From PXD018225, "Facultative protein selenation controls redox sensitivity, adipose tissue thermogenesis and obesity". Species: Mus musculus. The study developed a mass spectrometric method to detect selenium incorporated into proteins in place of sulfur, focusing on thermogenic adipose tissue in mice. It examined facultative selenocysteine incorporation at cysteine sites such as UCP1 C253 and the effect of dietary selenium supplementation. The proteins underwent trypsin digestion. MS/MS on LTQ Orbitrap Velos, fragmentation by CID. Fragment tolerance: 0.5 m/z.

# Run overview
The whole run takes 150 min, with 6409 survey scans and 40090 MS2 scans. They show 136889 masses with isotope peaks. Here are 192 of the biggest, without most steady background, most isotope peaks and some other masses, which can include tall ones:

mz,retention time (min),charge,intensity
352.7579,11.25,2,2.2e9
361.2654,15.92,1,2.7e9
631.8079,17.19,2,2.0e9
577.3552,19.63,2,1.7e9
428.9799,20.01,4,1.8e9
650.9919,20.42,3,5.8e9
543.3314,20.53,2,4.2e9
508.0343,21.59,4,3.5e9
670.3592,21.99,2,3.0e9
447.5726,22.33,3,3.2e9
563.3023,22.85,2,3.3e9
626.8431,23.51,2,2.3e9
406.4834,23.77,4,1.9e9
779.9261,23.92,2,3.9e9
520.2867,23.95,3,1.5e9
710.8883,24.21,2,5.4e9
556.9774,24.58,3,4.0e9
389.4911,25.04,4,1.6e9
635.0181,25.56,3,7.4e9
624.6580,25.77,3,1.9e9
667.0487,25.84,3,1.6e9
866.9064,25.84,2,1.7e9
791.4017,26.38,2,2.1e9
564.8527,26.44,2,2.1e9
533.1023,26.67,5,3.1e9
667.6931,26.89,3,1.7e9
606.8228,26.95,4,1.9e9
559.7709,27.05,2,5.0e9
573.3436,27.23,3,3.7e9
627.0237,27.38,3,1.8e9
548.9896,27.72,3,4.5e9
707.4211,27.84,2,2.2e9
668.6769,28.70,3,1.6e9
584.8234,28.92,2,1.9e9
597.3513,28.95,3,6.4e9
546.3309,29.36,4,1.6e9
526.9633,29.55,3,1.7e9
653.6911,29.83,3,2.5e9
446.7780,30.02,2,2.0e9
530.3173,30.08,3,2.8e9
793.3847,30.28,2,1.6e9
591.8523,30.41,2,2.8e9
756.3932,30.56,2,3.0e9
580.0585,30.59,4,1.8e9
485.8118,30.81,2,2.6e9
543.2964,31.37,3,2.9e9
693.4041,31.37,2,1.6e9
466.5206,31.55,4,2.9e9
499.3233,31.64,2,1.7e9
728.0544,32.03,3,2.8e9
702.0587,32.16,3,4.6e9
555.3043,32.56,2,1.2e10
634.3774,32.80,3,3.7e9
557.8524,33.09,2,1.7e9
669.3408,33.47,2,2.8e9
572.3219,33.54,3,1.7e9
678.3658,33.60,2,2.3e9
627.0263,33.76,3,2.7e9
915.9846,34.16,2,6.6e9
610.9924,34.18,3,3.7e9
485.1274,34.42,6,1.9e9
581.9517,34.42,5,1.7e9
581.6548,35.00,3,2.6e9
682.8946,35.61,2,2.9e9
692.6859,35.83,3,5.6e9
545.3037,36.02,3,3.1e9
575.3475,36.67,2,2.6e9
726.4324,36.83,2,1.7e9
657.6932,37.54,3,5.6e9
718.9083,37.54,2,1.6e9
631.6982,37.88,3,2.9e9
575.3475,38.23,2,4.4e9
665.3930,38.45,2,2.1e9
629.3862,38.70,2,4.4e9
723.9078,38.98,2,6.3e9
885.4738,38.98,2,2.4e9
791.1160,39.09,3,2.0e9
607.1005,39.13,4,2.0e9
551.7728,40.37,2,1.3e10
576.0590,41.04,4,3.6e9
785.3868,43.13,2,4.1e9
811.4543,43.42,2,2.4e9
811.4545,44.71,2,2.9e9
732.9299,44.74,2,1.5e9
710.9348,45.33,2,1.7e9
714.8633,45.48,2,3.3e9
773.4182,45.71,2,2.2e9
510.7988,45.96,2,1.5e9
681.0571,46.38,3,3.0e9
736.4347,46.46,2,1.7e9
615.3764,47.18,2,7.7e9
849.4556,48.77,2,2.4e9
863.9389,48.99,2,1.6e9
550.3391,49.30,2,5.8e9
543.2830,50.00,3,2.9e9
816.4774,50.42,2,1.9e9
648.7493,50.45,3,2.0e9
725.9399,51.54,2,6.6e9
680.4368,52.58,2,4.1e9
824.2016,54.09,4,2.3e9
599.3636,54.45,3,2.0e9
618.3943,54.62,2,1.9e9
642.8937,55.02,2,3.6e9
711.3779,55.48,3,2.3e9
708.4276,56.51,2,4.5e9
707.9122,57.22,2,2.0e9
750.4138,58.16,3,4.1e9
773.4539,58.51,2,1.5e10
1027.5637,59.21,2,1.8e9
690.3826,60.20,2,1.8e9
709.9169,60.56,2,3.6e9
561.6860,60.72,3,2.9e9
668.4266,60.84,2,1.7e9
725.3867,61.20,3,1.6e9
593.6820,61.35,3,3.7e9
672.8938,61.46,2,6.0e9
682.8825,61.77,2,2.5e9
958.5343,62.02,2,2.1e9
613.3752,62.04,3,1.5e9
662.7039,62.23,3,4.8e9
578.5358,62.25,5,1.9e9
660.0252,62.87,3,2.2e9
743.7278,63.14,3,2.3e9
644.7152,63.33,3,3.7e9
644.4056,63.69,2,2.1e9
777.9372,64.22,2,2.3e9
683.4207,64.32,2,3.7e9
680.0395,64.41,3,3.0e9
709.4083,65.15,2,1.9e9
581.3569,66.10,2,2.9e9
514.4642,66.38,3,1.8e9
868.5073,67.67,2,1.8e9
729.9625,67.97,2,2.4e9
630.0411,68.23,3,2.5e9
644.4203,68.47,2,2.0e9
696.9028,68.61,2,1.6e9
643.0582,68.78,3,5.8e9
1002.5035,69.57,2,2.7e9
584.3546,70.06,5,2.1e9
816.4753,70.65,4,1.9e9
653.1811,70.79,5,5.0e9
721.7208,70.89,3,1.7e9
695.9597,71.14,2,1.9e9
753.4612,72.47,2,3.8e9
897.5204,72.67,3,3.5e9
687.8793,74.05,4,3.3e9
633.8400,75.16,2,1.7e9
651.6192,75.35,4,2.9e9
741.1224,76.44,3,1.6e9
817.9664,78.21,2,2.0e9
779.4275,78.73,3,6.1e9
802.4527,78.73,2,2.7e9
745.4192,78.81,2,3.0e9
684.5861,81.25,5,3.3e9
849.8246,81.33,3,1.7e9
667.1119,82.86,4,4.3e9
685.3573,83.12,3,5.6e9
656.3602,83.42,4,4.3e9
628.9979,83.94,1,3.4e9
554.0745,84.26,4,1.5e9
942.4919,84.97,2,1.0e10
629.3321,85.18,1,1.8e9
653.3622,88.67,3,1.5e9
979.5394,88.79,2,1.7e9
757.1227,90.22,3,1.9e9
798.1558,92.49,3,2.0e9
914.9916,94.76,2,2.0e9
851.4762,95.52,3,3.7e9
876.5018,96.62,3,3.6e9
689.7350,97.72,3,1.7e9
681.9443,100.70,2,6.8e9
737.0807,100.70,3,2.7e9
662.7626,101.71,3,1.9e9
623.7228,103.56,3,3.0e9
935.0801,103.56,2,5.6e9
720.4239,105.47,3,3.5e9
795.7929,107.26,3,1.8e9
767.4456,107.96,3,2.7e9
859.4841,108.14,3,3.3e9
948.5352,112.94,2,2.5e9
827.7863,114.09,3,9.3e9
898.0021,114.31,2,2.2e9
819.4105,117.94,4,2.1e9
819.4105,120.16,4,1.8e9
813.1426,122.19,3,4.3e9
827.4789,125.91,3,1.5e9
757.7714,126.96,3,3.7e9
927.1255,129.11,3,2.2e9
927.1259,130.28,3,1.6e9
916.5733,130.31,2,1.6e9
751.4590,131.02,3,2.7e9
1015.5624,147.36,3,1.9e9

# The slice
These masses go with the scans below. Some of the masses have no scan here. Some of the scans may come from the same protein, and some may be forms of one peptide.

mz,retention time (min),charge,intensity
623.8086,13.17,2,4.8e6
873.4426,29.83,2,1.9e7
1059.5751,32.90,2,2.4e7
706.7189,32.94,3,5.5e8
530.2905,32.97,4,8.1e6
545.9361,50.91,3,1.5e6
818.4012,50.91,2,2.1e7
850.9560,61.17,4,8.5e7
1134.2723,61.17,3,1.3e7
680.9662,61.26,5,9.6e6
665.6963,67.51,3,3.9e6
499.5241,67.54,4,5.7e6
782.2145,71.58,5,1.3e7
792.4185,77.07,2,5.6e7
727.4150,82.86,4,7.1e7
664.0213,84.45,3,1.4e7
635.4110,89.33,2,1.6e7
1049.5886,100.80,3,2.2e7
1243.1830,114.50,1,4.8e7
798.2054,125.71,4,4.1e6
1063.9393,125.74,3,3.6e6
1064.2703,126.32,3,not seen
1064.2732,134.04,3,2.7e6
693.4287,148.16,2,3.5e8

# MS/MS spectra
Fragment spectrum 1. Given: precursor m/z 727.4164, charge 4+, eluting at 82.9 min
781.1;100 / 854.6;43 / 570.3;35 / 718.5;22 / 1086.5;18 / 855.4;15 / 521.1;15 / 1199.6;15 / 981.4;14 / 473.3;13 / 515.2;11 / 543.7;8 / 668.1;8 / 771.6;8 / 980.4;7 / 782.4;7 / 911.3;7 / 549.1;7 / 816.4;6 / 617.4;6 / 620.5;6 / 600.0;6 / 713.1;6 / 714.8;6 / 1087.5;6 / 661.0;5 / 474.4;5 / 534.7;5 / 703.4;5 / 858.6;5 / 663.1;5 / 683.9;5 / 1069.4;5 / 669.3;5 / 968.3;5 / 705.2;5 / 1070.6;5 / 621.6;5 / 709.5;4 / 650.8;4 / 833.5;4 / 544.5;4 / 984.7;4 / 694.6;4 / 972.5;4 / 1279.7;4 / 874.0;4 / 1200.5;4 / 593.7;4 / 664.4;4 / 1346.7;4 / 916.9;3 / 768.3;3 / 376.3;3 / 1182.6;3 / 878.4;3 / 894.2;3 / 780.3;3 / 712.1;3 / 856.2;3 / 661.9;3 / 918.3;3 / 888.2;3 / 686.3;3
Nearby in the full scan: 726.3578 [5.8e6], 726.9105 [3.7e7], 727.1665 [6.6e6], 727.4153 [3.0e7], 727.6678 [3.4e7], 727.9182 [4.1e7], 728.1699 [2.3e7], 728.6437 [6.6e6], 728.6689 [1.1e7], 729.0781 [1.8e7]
Top candidate: [TMT6plex]-SLC[Nethylmaleimide]LSNGGIFPETHRPLLLQK[TMT6plex]
Estimated confidence: firm
Assigned peaks: y1 = 376.3; y11-18(3+) or b7(2+) = 515.2; y11(3+) = 521.1; b8(2+) = 543.7; y12(3+) = 570.3; y9(2+) = 668.1; b4 = 771.6; y11(2+) = 781.1; y12(2+) = 854.6; b5 = 858.6; b6 = 972.5; b8 = 1086.5; b8+i = 1087.5; b9-17 = 1182.6; b9 = 1199.6; b9+i = 1200.5; b10 = 1346.7

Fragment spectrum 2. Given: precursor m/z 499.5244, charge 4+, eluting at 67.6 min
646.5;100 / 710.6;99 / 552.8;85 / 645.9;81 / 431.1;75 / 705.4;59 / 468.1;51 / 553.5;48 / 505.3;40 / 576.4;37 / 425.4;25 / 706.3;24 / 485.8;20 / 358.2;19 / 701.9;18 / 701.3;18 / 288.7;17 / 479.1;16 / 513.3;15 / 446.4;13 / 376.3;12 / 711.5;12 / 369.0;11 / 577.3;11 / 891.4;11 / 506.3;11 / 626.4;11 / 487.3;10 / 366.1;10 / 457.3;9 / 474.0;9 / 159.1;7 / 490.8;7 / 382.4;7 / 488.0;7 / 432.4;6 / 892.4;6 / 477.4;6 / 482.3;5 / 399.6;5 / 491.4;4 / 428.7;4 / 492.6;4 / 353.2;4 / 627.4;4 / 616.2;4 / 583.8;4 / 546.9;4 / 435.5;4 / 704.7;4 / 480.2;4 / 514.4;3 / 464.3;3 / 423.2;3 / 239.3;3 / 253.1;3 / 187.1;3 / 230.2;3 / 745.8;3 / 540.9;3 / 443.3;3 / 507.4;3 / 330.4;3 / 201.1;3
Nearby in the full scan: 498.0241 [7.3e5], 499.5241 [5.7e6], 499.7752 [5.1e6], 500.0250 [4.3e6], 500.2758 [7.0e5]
Top candidate: [TMT6plex]-QFAEWIC[Nethylmaleimide]HLHK[TMT6plex]
Estimated confidence: firm
Assigned peaks: Imm-W = 159.1; b3(2+) = 288.7; b1 = 358.2; y6(3+) = 369.0; y1 = 376.3; y4(2+) = 382.4; y7(3+) = 431.1; b5(2+) = 446.4; y8(3+) = 474.0; b2-18 = 487.3; b2 = 505.3; b2+i = 506.3; y2 = 513.3; y2+i = 514.4; y6(2+) = 552.8; b3 = 576.4; b3+i = 577.3; y3 = 626.4; y3+i = 627.4; y7(2+) = 645.9; y8-18(2+) = 701.3; b4 = 705.4; b4+i = 706.3; y8(2+) = 710.6; b5 = 891.4; b5+i = 892.4

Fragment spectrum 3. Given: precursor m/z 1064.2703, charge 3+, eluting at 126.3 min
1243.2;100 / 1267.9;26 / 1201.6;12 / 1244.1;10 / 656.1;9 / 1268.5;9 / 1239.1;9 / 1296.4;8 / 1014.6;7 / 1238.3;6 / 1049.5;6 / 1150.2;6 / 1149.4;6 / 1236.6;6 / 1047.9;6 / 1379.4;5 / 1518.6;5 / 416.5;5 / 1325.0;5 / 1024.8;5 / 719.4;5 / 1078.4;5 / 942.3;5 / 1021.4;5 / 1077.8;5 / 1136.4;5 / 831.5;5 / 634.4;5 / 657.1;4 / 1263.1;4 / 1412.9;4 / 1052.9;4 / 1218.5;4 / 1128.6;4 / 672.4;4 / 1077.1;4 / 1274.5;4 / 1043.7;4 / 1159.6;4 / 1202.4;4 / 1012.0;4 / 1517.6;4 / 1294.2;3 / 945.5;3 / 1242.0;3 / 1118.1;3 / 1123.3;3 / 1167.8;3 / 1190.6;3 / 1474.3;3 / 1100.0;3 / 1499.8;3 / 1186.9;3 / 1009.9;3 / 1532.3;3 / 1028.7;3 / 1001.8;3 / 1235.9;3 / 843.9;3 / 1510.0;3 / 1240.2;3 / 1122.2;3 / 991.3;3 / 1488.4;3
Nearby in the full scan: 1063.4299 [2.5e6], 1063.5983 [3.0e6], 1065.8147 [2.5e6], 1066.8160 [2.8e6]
Top candidate: [TMT6plex]-FGGIDILVN[Deamidated]NASAISLTNTLDTPTK[TMT6plex]R
Estimated confidence: speculative
Other possibilities: [TMT6plex]-FGGIDILVNNASAISLTNTLDTPTK[TMT6plex]R selected as M+1 [speculative]
The 1 Da shift has two readings: isotope or deamidation.
Assigned peaks for the first candidate: b5 = 719.4; y5 = 831.5; b7 = 945.5; b9 = 1159.6; y22(2+) = 1294.2; y24(2+) = 1379.4

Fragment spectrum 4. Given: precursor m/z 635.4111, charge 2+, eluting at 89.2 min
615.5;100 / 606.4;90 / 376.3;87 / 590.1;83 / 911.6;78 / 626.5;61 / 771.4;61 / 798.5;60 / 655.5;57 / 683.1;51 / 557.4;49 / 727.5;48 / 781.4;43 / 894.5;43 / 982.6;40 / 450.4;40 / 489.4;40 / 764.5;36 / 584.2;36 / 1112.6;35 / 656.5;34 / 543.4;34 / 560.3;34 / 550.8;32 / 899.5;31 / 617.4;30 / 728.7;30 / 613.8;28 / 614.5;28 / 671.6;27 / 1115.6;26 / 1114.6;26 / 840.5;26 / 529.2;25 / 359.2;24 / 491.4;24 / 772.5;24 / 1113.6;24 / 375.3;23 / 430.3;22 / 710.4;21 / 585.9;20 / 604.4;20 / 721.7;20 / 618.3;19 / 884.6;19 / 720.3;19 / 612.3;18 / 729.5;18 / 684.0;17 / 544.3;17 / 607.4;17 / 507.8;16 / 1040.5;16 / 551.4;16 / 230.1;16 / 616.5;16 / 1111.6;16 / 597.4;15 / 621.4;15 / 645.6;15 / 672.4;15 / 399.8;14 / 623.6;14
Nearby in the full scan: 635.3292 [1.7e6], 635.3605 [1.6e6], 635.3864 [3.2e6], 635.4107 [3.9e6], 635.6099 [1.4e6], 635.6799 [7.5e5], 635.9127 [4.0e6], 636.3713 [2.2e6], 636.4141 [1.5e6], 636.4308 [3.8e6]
Top candidate: [TMT6plex]-EALLAALALR
Estimated confidence: firm
Assigned peaks: b1 or y3 = 359.2; b2 = 430.3; y5 or b3 = 543.4; y6-17 = 597.4; y6 = 614.5; parent-18(2+) = 626.5; y7 = 727.5; b6 = 798.5; y8 = 840.5; y9 = 911.6; b8 = 982.6

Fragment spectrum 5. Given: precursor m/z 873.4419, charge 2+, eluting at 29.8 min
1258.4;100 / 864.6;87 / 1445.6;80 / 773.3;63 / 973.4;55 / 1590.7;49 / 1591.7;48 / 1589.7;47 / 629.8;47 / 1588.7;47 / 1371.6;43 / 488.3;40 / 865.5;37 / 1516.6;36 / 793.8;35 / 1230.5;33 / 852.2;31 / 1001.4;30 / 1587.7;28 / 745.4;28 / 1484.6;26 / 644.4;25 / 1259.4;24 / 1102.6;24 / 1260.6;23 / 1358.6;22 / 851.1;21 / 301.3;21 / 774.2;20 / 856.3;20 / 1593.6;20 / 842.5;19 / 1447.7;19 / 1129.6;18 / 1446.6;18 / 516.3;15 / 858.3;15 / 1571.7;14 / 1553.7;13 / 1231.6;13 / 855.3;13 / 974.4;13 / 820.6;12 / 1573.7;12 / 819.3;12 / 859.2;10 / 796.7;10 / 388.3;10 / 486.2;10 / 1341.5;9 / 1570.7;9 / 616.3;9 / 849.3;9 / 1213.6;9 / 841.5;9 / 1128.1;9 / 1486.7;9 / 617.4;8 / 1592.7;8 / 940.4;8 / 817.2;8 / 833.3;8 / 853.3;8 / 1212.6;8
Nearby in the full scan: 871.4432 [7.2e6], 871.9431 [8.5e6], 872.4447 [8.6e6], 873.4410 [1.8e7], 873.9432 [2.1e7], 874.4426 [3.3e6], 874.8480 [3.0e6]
Top candidate: [TMT6plex]-ASQQEC[Nethylmaleimide]QEILSR
Estimated confidence: firm
Assigned peaks: b1 = 301.3; b2 = 388.3; y4 or a3 = 488.3; b3 = 516.3; a4 or y9(2+) = 616.3; b4 = 644.4; y6 = 745.4; b5 = 773.3; b5+i = 774.2; parent-18(2+) = 864.6; y7 = 973.4; y7+i = 974.4; b6 = 1001.4; y8 = 1102.6; b7 = 1129.6; y9-18 = 1212.6; y9 = 1230.5; y9+i = 1231.6; b8 = 1258.4; b8+i = 1259.4; y10 = 1358.6; b9 = 1371.6; y11 = 1445.6; y11+i = 1446.6; b10 = 1484.6; b11-18 = 1553.7; b11 = 1571.7

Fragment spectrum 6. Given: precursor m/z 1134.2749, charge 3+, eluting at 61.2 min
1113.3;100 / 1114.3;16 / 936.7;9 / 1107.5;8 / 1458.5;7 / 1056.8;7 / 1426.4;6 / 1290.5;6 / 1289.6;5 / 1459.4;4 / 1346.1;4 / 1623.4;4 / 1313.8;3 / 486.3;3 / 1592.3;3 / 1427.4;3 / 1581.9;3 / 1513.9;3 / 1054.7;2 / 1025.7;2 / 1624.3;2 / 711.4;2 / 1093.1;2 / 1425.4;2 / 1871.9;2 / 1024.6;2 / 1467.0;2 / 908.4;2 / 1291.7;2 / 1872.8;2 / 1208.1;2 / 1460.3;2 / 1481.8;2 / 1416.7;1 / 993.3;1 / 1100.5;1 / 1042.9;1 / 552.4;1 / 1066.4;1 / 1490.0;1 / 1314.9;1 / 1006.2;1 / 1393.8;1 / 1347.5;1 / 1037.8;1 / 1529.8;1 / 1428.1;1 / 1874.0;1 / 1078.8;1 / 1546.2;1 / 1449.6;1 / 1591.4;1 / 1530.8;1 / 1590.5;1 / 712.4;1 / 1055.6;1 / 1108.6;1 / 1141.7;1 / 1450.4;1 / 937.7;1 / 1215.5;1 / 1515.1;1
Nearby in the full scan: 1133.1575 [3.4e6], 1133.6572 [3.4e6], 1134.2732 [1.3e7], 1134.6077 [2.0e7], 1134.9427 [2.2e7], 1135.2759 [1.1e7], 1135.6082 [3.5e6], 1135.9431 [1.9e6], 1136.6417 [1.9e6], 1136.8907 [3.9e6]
Top candidate: [TMT6plex]-QQPQPFVQSM[Oxidation]LPQK[TMT6plex]PHFGAVEETFR
Estimated confidence: good
Assigned peaks: b2 = 486.3; b4 = 711.4; b4+i = 712.4; y14(2+) = 936.7; b7 = 1054.7; b14(2+) = 1056.8; y11 = 1289.6; y21(2+) = 1346.1; y23(2+) = 1458.5

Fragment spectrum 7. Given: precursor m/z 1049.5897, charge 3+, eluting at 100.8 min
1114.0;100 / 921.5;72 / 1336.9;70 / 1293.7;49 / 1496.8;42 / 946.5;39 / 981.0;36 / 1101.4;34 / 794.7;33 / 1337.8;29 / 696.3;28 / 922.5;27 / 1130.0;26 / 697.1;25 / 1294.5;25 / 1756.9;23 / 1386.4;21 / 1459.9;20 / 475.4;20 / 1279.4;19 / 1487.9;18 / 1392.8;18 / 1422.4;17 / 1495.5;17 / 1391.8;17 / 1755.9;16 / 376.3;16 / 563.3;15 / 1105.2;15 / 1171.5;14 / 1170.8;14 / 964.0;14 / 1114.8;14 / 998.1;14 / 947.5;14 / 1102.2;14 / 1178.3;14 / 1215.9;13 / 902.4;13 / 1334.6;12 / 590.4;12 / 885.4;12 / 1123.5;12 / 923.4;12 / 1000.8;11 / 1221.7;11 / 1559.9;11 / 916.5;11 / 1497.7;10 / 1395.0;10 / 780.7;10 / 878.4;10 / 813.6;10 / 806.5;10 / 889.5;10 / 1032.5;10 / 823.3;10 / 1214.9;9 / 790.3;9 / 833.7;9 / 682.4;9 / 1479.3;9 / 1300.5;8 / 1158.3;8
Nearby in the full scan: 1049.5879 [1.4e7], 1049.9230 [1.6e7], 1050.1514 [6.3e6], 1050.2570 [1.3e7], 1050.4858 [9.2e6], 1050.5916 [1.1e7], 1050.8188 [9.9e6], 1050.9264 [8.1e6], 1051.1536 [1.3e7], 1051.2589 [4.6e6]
Top candidate: [TMT6plex]-SSTGLMDIK[TMT6plex]PVGWEQIGGLEDVK[TMT6plex]
Estimated confidence: firm
Assigned peaks: y1 = 376.3; y2 = 475.4; y3 = 590.4; y12(2+) = 780.7; b11(2+) = 794.7; b6 = 806.5; b12(2+) = 823.3; y14(2+) = 878.4; y6 = 889.5; b13(2+) = 916.5; b7 = 921.5; b7+i = 922.5; y7 = 946.5; y7+i = 947.5; b14(2+) = 981.0; b16(2+) = 1101.4; y16(2+) = 1114.0; b17(2+) = 1130.0; b18(2+) = 1158.3; y17(2+) = 1171.5; b19(2+) = 1214.9; b20(2+) = 1279.4; b21(2+) = 1336.9; b22(2+) = 1386.4; b9 = 1391.8; b9+i = 1392.8; y12 = 1559.9; y14 = 1755.9

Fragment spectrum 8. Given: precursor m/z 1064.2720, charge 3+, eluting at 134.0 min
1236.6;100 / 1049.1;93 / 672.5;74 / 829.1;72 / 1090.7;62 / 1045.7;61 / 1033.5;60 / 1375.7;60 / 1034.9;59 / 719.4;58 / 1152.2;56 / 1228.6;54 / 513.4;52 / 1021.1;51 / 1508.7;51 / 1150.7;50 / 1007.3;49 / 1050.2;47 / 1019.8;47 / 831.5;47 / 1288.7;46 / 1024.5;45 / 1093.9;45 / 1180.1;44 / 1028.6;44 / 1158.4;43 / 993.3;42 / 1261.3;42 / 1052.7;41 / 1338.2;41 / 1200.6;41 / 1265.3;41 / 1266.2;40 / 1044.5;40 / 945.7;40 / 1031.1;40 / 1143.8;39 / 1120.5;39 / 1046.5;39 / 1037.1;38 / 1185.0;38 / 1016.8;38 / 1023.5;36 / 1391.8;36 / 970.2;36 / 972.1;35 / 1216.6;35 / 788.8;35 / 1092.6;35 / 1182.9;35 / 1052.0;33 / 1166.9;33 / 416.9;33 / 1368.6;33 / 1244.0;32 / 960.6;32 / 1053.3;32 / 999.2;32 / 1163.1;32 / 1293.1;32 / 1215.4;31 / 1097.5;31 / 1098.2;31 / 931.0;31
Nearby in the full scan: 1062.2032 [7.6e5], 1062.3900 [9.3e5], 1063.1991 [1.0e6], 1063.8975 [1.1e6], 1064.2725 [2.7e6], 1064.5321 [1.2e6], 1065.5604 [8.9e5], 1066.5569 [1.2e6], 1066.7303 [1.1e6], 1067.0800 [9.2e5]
Top candidate: no confident match

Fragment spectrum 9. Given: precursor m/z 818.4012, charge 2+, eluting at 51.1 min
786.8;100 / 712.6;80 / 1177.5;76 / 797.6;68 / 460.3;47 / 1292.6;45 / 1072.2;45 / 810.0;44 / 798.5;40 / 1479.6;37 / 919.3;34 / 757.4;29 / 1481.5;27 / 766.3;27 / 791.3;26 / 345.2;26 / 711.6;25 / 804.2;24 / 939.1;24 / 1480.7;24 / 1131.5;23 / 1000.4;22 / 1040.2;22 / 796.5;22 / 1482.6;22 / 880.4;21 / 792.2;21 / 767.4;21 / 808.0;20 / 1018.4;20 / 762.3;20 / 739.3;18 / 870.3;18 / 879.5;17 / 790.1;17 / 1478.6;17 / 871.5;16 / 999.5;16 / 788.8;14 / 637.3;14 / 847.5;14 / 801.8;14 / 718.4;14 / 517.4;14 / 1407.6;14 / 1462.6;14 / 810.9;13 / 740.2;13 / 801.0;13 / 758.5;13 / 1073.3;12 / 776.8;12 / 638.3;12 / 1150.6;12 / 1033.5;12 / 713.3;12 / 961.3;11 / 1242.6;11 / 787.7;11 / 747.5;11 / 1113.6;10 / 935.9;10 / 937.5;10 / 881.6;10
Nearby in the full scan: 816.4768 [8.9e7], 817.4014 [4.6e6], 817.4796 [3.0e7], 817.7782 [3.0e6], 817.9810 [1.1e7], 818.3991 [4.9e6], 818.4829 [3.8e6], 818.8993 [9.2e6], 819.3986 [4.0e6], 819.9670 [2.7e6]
Top candidate: [TMT6plex]-DYEEIGPSIC[Nethylmaleimide]R
Estimated confidence: good
Assigned peaks: b1 = 345.2; b3 = 637.3; y6-18 = 739.3; y6 = 757.4; y6+i = 758.5; b4 = 766.3; y7 = 870.3; b5 = 879.5; y8 = 999.5; b7 = 1033.5

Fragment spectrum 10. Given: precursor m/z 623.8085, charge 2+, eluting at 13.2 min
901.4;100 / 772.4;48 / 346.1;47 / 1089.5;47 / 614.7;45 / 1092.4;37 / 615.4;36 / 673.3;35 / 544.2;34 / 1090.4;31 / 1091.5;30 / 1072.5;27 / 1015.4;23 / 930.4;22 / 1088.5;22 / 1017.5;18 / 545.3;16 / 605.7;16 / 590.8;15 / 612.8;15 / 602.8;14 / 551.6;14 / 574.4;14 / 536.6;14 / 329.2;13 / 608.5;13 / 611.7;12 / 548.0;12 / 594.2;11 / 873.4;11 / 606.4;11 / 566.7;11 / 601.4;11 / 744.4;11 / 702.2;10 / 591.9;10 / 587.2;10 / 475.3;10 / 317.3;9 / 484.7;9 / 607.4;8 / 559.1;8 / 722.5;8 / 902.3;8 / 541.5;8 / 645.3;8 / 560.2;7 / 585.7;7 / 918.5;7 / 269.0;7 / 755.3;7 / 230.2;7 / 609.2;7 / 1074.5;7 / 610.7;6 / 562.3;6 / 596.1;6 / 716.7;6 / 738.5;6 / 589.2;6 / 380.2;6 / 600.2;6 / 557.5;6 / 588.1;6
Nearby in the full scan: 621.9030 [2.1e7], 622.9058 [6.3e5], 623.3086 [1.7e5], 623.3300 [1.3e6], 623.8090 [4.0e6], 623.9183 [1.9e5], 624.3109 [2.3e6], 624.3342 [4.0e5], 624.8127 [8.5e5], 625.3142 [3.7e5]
Top candidate: [TMT6plex]-SC[Nethylmaleimide]QVENGR
Estimated confidence: firm
Assigned peaks: b1 = 317.3; y3-17 = 329.2; y3 = 346.1; y4 = 475.3; b2 = 545.3; y5 = 574.4; parent-18(2+) = 614.7; a3 = 645.3; b3 = 673.3; y6 = 702.2; a4 = 744.4; b4-17 = 755.3; b4 = 772.4; a5 = 873.4; b5 = 901.4; b5+i = 902.3; y7 = 930.4; b6 = 1015.4; b7 = 1072.5

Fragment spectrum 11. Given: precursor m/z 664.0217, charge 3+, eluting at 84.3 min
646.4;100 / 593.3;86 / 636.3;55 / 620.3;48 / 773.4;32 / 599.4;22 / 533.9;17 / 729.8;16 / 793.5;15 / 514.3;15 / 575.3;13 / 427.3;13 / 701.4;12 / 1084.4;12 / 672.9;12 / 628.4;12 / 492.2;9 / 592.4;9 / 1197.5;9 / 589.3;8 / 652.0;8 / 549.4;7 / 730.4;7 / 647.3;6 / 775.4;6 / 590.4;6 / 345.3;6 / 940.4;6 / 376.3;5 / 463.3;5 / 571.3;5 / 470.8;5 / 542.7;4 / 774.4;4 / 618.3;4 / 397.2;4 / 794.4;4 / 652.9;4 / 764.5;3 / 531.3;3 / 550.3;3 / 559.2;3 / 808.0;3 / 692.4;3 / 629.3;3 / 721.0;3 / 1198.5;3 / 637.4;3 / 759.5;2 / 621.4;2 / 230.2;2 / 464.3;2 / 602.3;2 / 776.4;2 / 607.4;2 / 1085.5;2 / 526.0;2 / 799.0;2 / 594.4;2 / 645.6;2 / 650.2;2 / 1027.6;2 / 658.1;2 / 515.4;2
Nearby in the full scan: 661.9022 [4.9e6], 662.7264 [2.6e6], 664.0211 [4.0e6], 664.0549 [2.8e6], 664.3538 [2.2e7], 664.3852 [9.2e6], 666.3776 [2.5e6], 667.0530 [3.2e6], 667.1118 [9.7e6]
Top candidate: unidentified

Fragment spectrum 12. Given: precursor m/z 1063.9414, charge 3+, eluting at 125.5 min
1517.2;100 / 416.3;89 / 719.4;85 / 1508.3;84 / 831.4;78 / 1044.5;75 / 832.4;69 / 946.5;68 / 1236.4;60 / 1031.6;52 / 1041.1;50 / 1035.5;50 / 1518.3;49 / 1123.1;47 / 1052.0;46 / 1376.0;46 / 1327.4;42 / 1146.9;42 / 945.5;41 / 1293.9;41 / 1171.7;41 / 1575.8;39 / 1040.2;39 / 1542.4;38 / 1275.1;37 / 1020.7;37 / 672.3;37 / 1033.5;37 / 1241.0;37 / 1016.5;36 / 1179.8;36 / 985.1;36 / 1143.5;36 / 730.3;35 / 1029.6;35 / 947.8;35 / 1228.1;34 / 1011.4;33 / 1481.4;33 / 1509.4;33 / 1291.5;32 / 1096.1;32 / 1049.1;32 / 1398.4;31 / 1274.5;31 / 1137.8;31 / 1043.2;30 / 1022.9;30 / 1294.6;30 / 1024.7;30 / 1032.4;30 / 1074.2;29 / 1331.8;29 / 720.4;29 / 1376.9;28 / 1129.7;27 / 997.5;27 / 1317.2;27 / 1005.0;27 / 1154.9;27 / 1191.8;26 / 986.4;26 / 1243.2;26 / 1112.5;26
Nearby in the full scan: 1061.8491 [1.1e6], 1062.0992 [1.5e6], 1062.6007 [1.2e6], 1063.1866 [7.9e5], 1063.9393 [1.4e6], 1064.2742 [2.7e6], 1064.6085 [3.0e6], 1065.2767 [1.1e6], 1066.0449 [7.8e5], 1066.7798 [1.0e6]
Top candidate: [TMT6plex]-FGGIDILVNNASAISLTNTLDTPTK[TMT6plex]R
Estimated confidence: firm
Assigned peaks: b5 = 719.4; b5+i = 720.4; y4 = 730.3; y5 = 831.4; b7 = 945.5; y6 = 946.5; y17(2+) = 1016.5; y19(2+) or b20(2+) = 1123.1; y20(2+) = 1179.8; y21(2+) = 1236.4; y22(2+) = 1293.9; b25(2+) = 1508.3; y12 = 1575.8

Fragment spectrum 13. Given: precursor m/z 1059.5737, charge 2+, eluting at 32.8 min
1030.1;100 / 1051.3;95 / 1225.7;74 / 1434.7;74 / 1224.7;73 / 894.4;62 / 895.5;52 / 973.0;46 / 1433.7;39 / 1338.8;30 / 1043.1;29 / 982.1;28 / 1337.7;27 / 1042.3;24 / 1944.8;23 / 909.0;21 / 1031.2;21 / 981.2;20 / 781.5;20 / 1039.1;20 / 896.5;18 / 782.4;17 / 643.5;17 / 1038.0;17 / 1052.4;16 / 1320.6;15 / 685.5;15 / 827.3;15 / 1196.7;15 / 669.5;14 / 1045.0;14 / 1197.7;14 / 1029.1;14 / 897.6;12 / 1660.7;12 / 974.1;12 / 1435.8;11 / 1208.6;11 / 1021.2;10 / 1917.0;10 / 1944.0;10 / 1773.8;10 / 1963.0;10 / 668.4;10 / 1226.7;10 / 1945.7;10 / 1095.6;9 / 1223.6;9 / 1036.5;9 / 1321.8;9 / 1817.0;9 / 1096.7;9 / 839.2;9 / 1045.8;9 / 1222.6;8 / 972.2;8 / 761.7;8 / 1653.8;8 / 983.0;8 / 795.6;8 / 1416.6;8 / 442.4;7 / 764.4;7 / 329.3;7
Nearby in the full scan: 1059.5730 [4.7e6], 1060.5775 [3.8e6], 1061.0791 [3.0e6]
Top candidate: [TMT6plex]-VLSRPNAQELPSMYQR
Estimated confidence: firm
Assigned peaks: b1 = 329.3; b2 = 442.4; b4-17 = 668.4; b10(2+) = 669.5; b4 = 685.5; y6 = 781.5; b5 = 782.4; y13(2+) = 795.6; y14(2+) = 839.2; y7 = 894.4; b15(2+) = 973.0; b8 = 1095.6; a9 = 1196.7; y10 = 1222.6; b9 = 1224.7; b10 = 1337.7; y12-17 = 1416.6; y12 = 1433.7; b11 = 1434.7; b11+i = 1435.8; b15 = 1944.0

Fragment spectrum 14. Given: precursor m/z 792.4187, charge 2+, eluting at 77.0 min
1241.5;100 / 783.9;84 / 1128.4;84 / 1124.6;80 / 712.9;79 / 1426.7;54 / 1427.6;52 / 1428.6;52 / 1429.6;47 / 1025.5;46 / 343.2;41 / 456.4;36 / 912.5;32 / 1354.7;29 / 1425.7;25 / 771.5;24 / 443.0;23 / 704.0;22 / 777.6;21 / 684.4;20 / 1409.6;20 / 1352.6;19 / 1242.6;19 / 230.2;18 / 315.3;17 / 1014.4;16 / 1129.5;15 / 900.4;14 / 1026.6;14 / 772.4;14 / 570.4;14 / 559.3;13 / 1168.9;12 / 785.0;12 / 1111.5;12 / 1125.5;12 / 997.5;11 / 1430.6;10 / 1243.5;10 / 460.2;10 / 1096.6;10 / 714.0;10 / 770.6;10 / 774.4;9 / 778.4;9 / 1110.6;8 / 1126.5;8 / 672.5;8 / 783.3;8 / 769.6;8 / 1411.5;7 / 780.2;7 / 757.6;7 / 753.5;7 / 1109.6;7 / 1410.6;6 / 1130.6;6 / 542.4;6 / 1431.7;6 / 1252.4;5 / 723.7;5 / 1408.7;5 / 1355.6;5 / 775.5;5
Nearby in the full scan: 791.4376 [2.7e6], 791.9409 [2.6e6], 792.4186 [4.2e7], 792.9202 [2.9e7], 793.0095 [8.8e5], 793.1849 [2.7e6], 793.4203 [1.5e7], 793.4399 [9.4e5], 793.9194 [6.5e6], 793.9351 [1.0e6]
Top candidate: [TMT6plex]-LINNC[Nethylmaleimide]LVC[Nethylmaleimide]GR
Estimated confidence: firm
Assigned peaks: a1 = 315.3; b1 = 343.2; y3-17 = 443.0; b2 = 456.4; y3 = 460.2; a3 = 542.4; y4 = 559.3; b3 = 570.4; b4 = 684.4; parent-18(2+) = 783.3; y6 = 900.4; b5 = 912.5; y7 = 1014.4; b6 = 1025.5; b6+i = 1026.6; a7 = 1096.6; b7 = 1124.6; b7+i = 1125.5; y8 = 1128.4; y8+i = 1129.5; y9 = 1241.5; y9+i = 1242.6; b8 = 1352.6; b9 = 1409.6; b9+i = 1410.6

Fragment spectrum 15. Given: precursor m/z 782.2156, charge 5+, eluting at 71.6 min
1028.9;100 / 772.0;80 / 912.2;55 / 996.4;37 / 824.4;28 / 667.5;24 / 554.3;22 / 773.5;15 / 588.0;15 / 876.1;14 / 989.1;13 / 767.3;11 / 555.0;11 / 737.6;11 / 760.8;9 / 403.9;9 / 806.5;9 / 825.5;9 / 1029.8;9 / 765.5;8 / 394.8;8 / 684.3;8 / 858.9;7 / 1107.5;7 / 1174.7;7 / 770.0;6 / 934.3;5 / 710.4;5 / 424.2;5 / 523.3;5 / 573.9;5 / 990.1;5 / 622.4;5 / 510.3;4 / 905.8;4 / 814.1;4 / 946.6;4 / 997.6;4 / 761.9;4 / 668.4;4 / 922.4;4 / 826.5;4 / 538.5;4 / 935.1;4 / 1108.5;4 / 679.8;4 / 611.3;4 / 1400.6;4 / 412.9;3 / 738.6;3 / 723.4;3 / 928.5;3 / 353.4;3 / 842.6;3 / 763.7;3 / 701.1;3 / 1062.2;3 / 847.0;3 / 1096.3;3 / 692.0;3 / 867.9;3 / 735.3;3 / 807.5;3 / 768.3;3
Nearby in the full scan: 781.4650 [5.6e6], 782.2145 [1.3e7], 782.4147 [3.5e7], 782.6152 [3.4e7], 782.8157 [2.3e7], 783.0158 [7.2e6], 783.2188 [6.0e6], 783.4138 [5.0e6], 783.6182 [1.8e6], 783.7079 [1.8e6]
Top candidate: [TMT6plex]-GHVVTTPPGVPGPVAALHVMGGTPDPEPGGWVTPHTR
Estimated confidence: good
Assigned peaks: b6-18(2+) = 403.9; b2 = 424.2; y4 = 510.3; b3 = 523.3; y10(2+) = 554.3; b10(2+) = 588.0; y5 = 611.3; b4 = 622.4; y12(2+) = 667.5; y6 = 710.4; b5 = 723.4; y22-18(3+) = 765.5; y14(2+) = 773.5; b6-18 = 806.5; b6-18+i = 807.5; b6 = 824.4; b6+i = 825.5; y27(3+) = 912.2; y18(2+) = 946.6; y19(2+) or y30(3+) = 996.4; y31(3+) = 1028.9; y10 = 1107.5; y10+i = 1108.5; b10 = 1174.7

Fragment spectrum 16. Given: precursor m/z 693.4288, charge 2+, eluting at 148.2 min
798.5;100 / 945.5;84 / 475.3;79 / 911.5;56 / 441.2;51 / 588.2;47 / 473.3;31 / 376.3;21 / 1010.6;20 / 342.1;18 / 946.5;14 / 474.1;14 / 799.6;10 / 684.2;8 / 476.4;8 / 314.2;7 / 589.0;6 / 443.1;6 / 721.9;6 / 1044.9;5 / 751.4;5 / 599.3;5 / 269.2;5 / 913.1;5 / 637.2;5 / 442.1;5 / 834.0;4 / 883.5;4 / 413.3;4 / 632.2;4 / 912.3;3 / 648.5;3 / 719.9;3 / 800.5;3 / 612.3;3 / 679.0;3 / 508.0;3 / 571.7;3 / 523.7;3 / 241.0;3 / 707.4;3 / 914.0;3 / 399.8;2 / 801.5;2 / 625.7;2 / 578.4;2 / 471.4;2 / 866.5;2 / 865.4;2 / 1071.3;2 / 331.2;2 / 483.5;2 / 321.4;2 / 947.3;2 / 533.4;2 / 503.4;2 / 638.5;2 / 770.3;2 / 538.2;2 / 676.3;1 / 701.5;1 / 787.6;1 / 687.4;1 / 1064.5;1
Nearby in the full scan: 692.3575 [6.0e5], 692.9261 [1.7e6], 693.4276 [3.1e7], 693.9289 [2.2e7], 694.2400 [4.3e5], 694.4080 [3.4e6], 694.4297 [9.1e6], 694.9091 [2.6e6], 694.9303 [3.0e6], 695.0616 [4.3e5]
Top candidate: C[Nethylmaleimide]LVFPLIVK[TMT6plex]
Estimated confidence: firm
Assigned peaks: a2 = 314.2; b2 = 342.1; y1 = 376.3; a3 = 413.3; b3 = 441.2; b3+i = 442.1; y6(2+) = 473.3; y2 = 475.3; y2+i = 476.4; b4 or y3 = 588.2; y5 = 798.5; y5+i = 799.6; a7 = 883.5; b7 = 911.5; b7+i = 912.3; y6 = 945.5; y6+i = 946.5; b8 = 1010.6; y7 = 1044.9

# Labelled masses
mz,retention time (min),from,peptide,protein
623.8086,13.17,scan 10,[TMT6plex]-SC[Nethylmaleimide]QVENGR,Mbnl1 (or a close relative)
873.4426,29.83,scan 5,[TMT6plex]-ASQQEC[Nethylmaleimide]QEILSR,Afg2b
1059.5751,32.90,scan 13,[TMT6plex]-VLSRPNAQELPSMYQR,Phb2
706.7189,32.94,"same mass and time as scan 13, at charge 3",[TMT6plex]-VLSRPNAQELPSMYQR,Phb2
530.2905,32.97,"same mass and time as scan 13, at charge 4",[TMT6plex]-VLSRPNAQELPSMYQR,Phb2
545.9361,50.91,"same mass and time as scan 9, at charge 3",[TMT6plex]-DYEEIGPSIC[Nethylmaleimide]R,Actr3
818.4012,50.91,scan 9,[TMT6plex]-DYEEIGPSIC[Nethylmaleimide]R,Actr3
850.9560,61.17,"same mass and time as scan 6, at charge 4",[TMT6plex]-QQPQPFVQSM[Oxidation]LPQK[TMT6plex]PHFGAVEETFR,Hsdl2
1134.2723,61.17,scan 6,[TMT6plex]-QQPQPFVQSM[Oxidation]LPQK[TMT6plex]PHFGAVEETFR,Hsdl2
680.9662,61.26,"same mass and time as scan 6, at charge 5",[TMT6plex]-QQPQPFVQSM[Oxidation]LPQK[TMT6plex]PHFGAVEETFR,Hsdl2
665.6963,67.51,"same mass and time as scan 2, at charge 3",[TMT6plex]-QFAEWIC[Nethylmaleimide]HLHK[TMT6plex],Mtrex
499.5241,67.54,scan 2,[TMT6plex]-QFAEWIC[Nethylmaleimide]HLHK[TMT6plex],Mtrex
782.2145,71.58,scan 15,[TMT6plex]-GHVVTTPPGVPGPVAALHVMGGTPDPEPGGWVTPHTR,Afg2b
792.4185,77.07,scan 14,[TMT6plex]-LINNC[Nethylmaleimide]LVC[Nethylmaleimide]GR,Trip4
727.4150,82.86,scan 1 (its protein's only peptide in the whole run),[TMT6plex]-SLC[Nethylmaleimide]LSNGGIFPETHRPLLLQK[TMT6plex],Mest (rests on one peptide)
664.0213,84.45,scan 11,no label,-
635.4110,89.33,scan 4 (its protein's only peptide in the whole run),[TMT6plex]-EALLAALALR,Arhgef40 (rests on one peptide)
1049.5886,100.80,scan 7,[TMT6plex]-SSTGLMDIK[TMT6plex]PVGWEQIGGLEDVK[TMT6plex],Afg2b
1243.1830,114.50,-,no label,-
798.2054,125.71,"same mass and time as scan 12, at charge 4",[TMT6plex]-FGGIDILVNNASAISLTNTLDTPTK[TMT6plex]R,Hsdl2
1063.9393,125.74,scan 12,[TMT6plex]-FGGIDILVNNASAISLTNTLDTPTK[TMT6plex]R,Hsdl2
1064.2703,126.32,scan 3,[TMT6plex]-FGGIDILVN[Deamidated]NASAISLTNTLDTPTK[TMT6plex]R (only a guess),"Hsdl2, if the peptide is right"
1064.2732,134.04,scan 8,no label,-
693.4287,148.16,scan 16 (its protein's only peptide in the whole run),C[Nethylmaleimide]LVFPLIVK[TMT6plex],Oxa1l (rests on one peptide)

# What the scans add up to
- Scans 5, 7 and 15: 3 peptides of ATPase family gene 2 protein homolog B (Afg2b, A0A7N9VSG0). These scans cover residues 140-176, 446-468 and 604-615 of its 747 residues.
- Scans 6 and 12: 2 peptides of Hydroxysteroid dehydrogenase-like protein 2 (Hsdl2, Q2TPA8). These scans cover residues 92-117 and 363-387 of its 490 residues. Scan 3 may belong here too.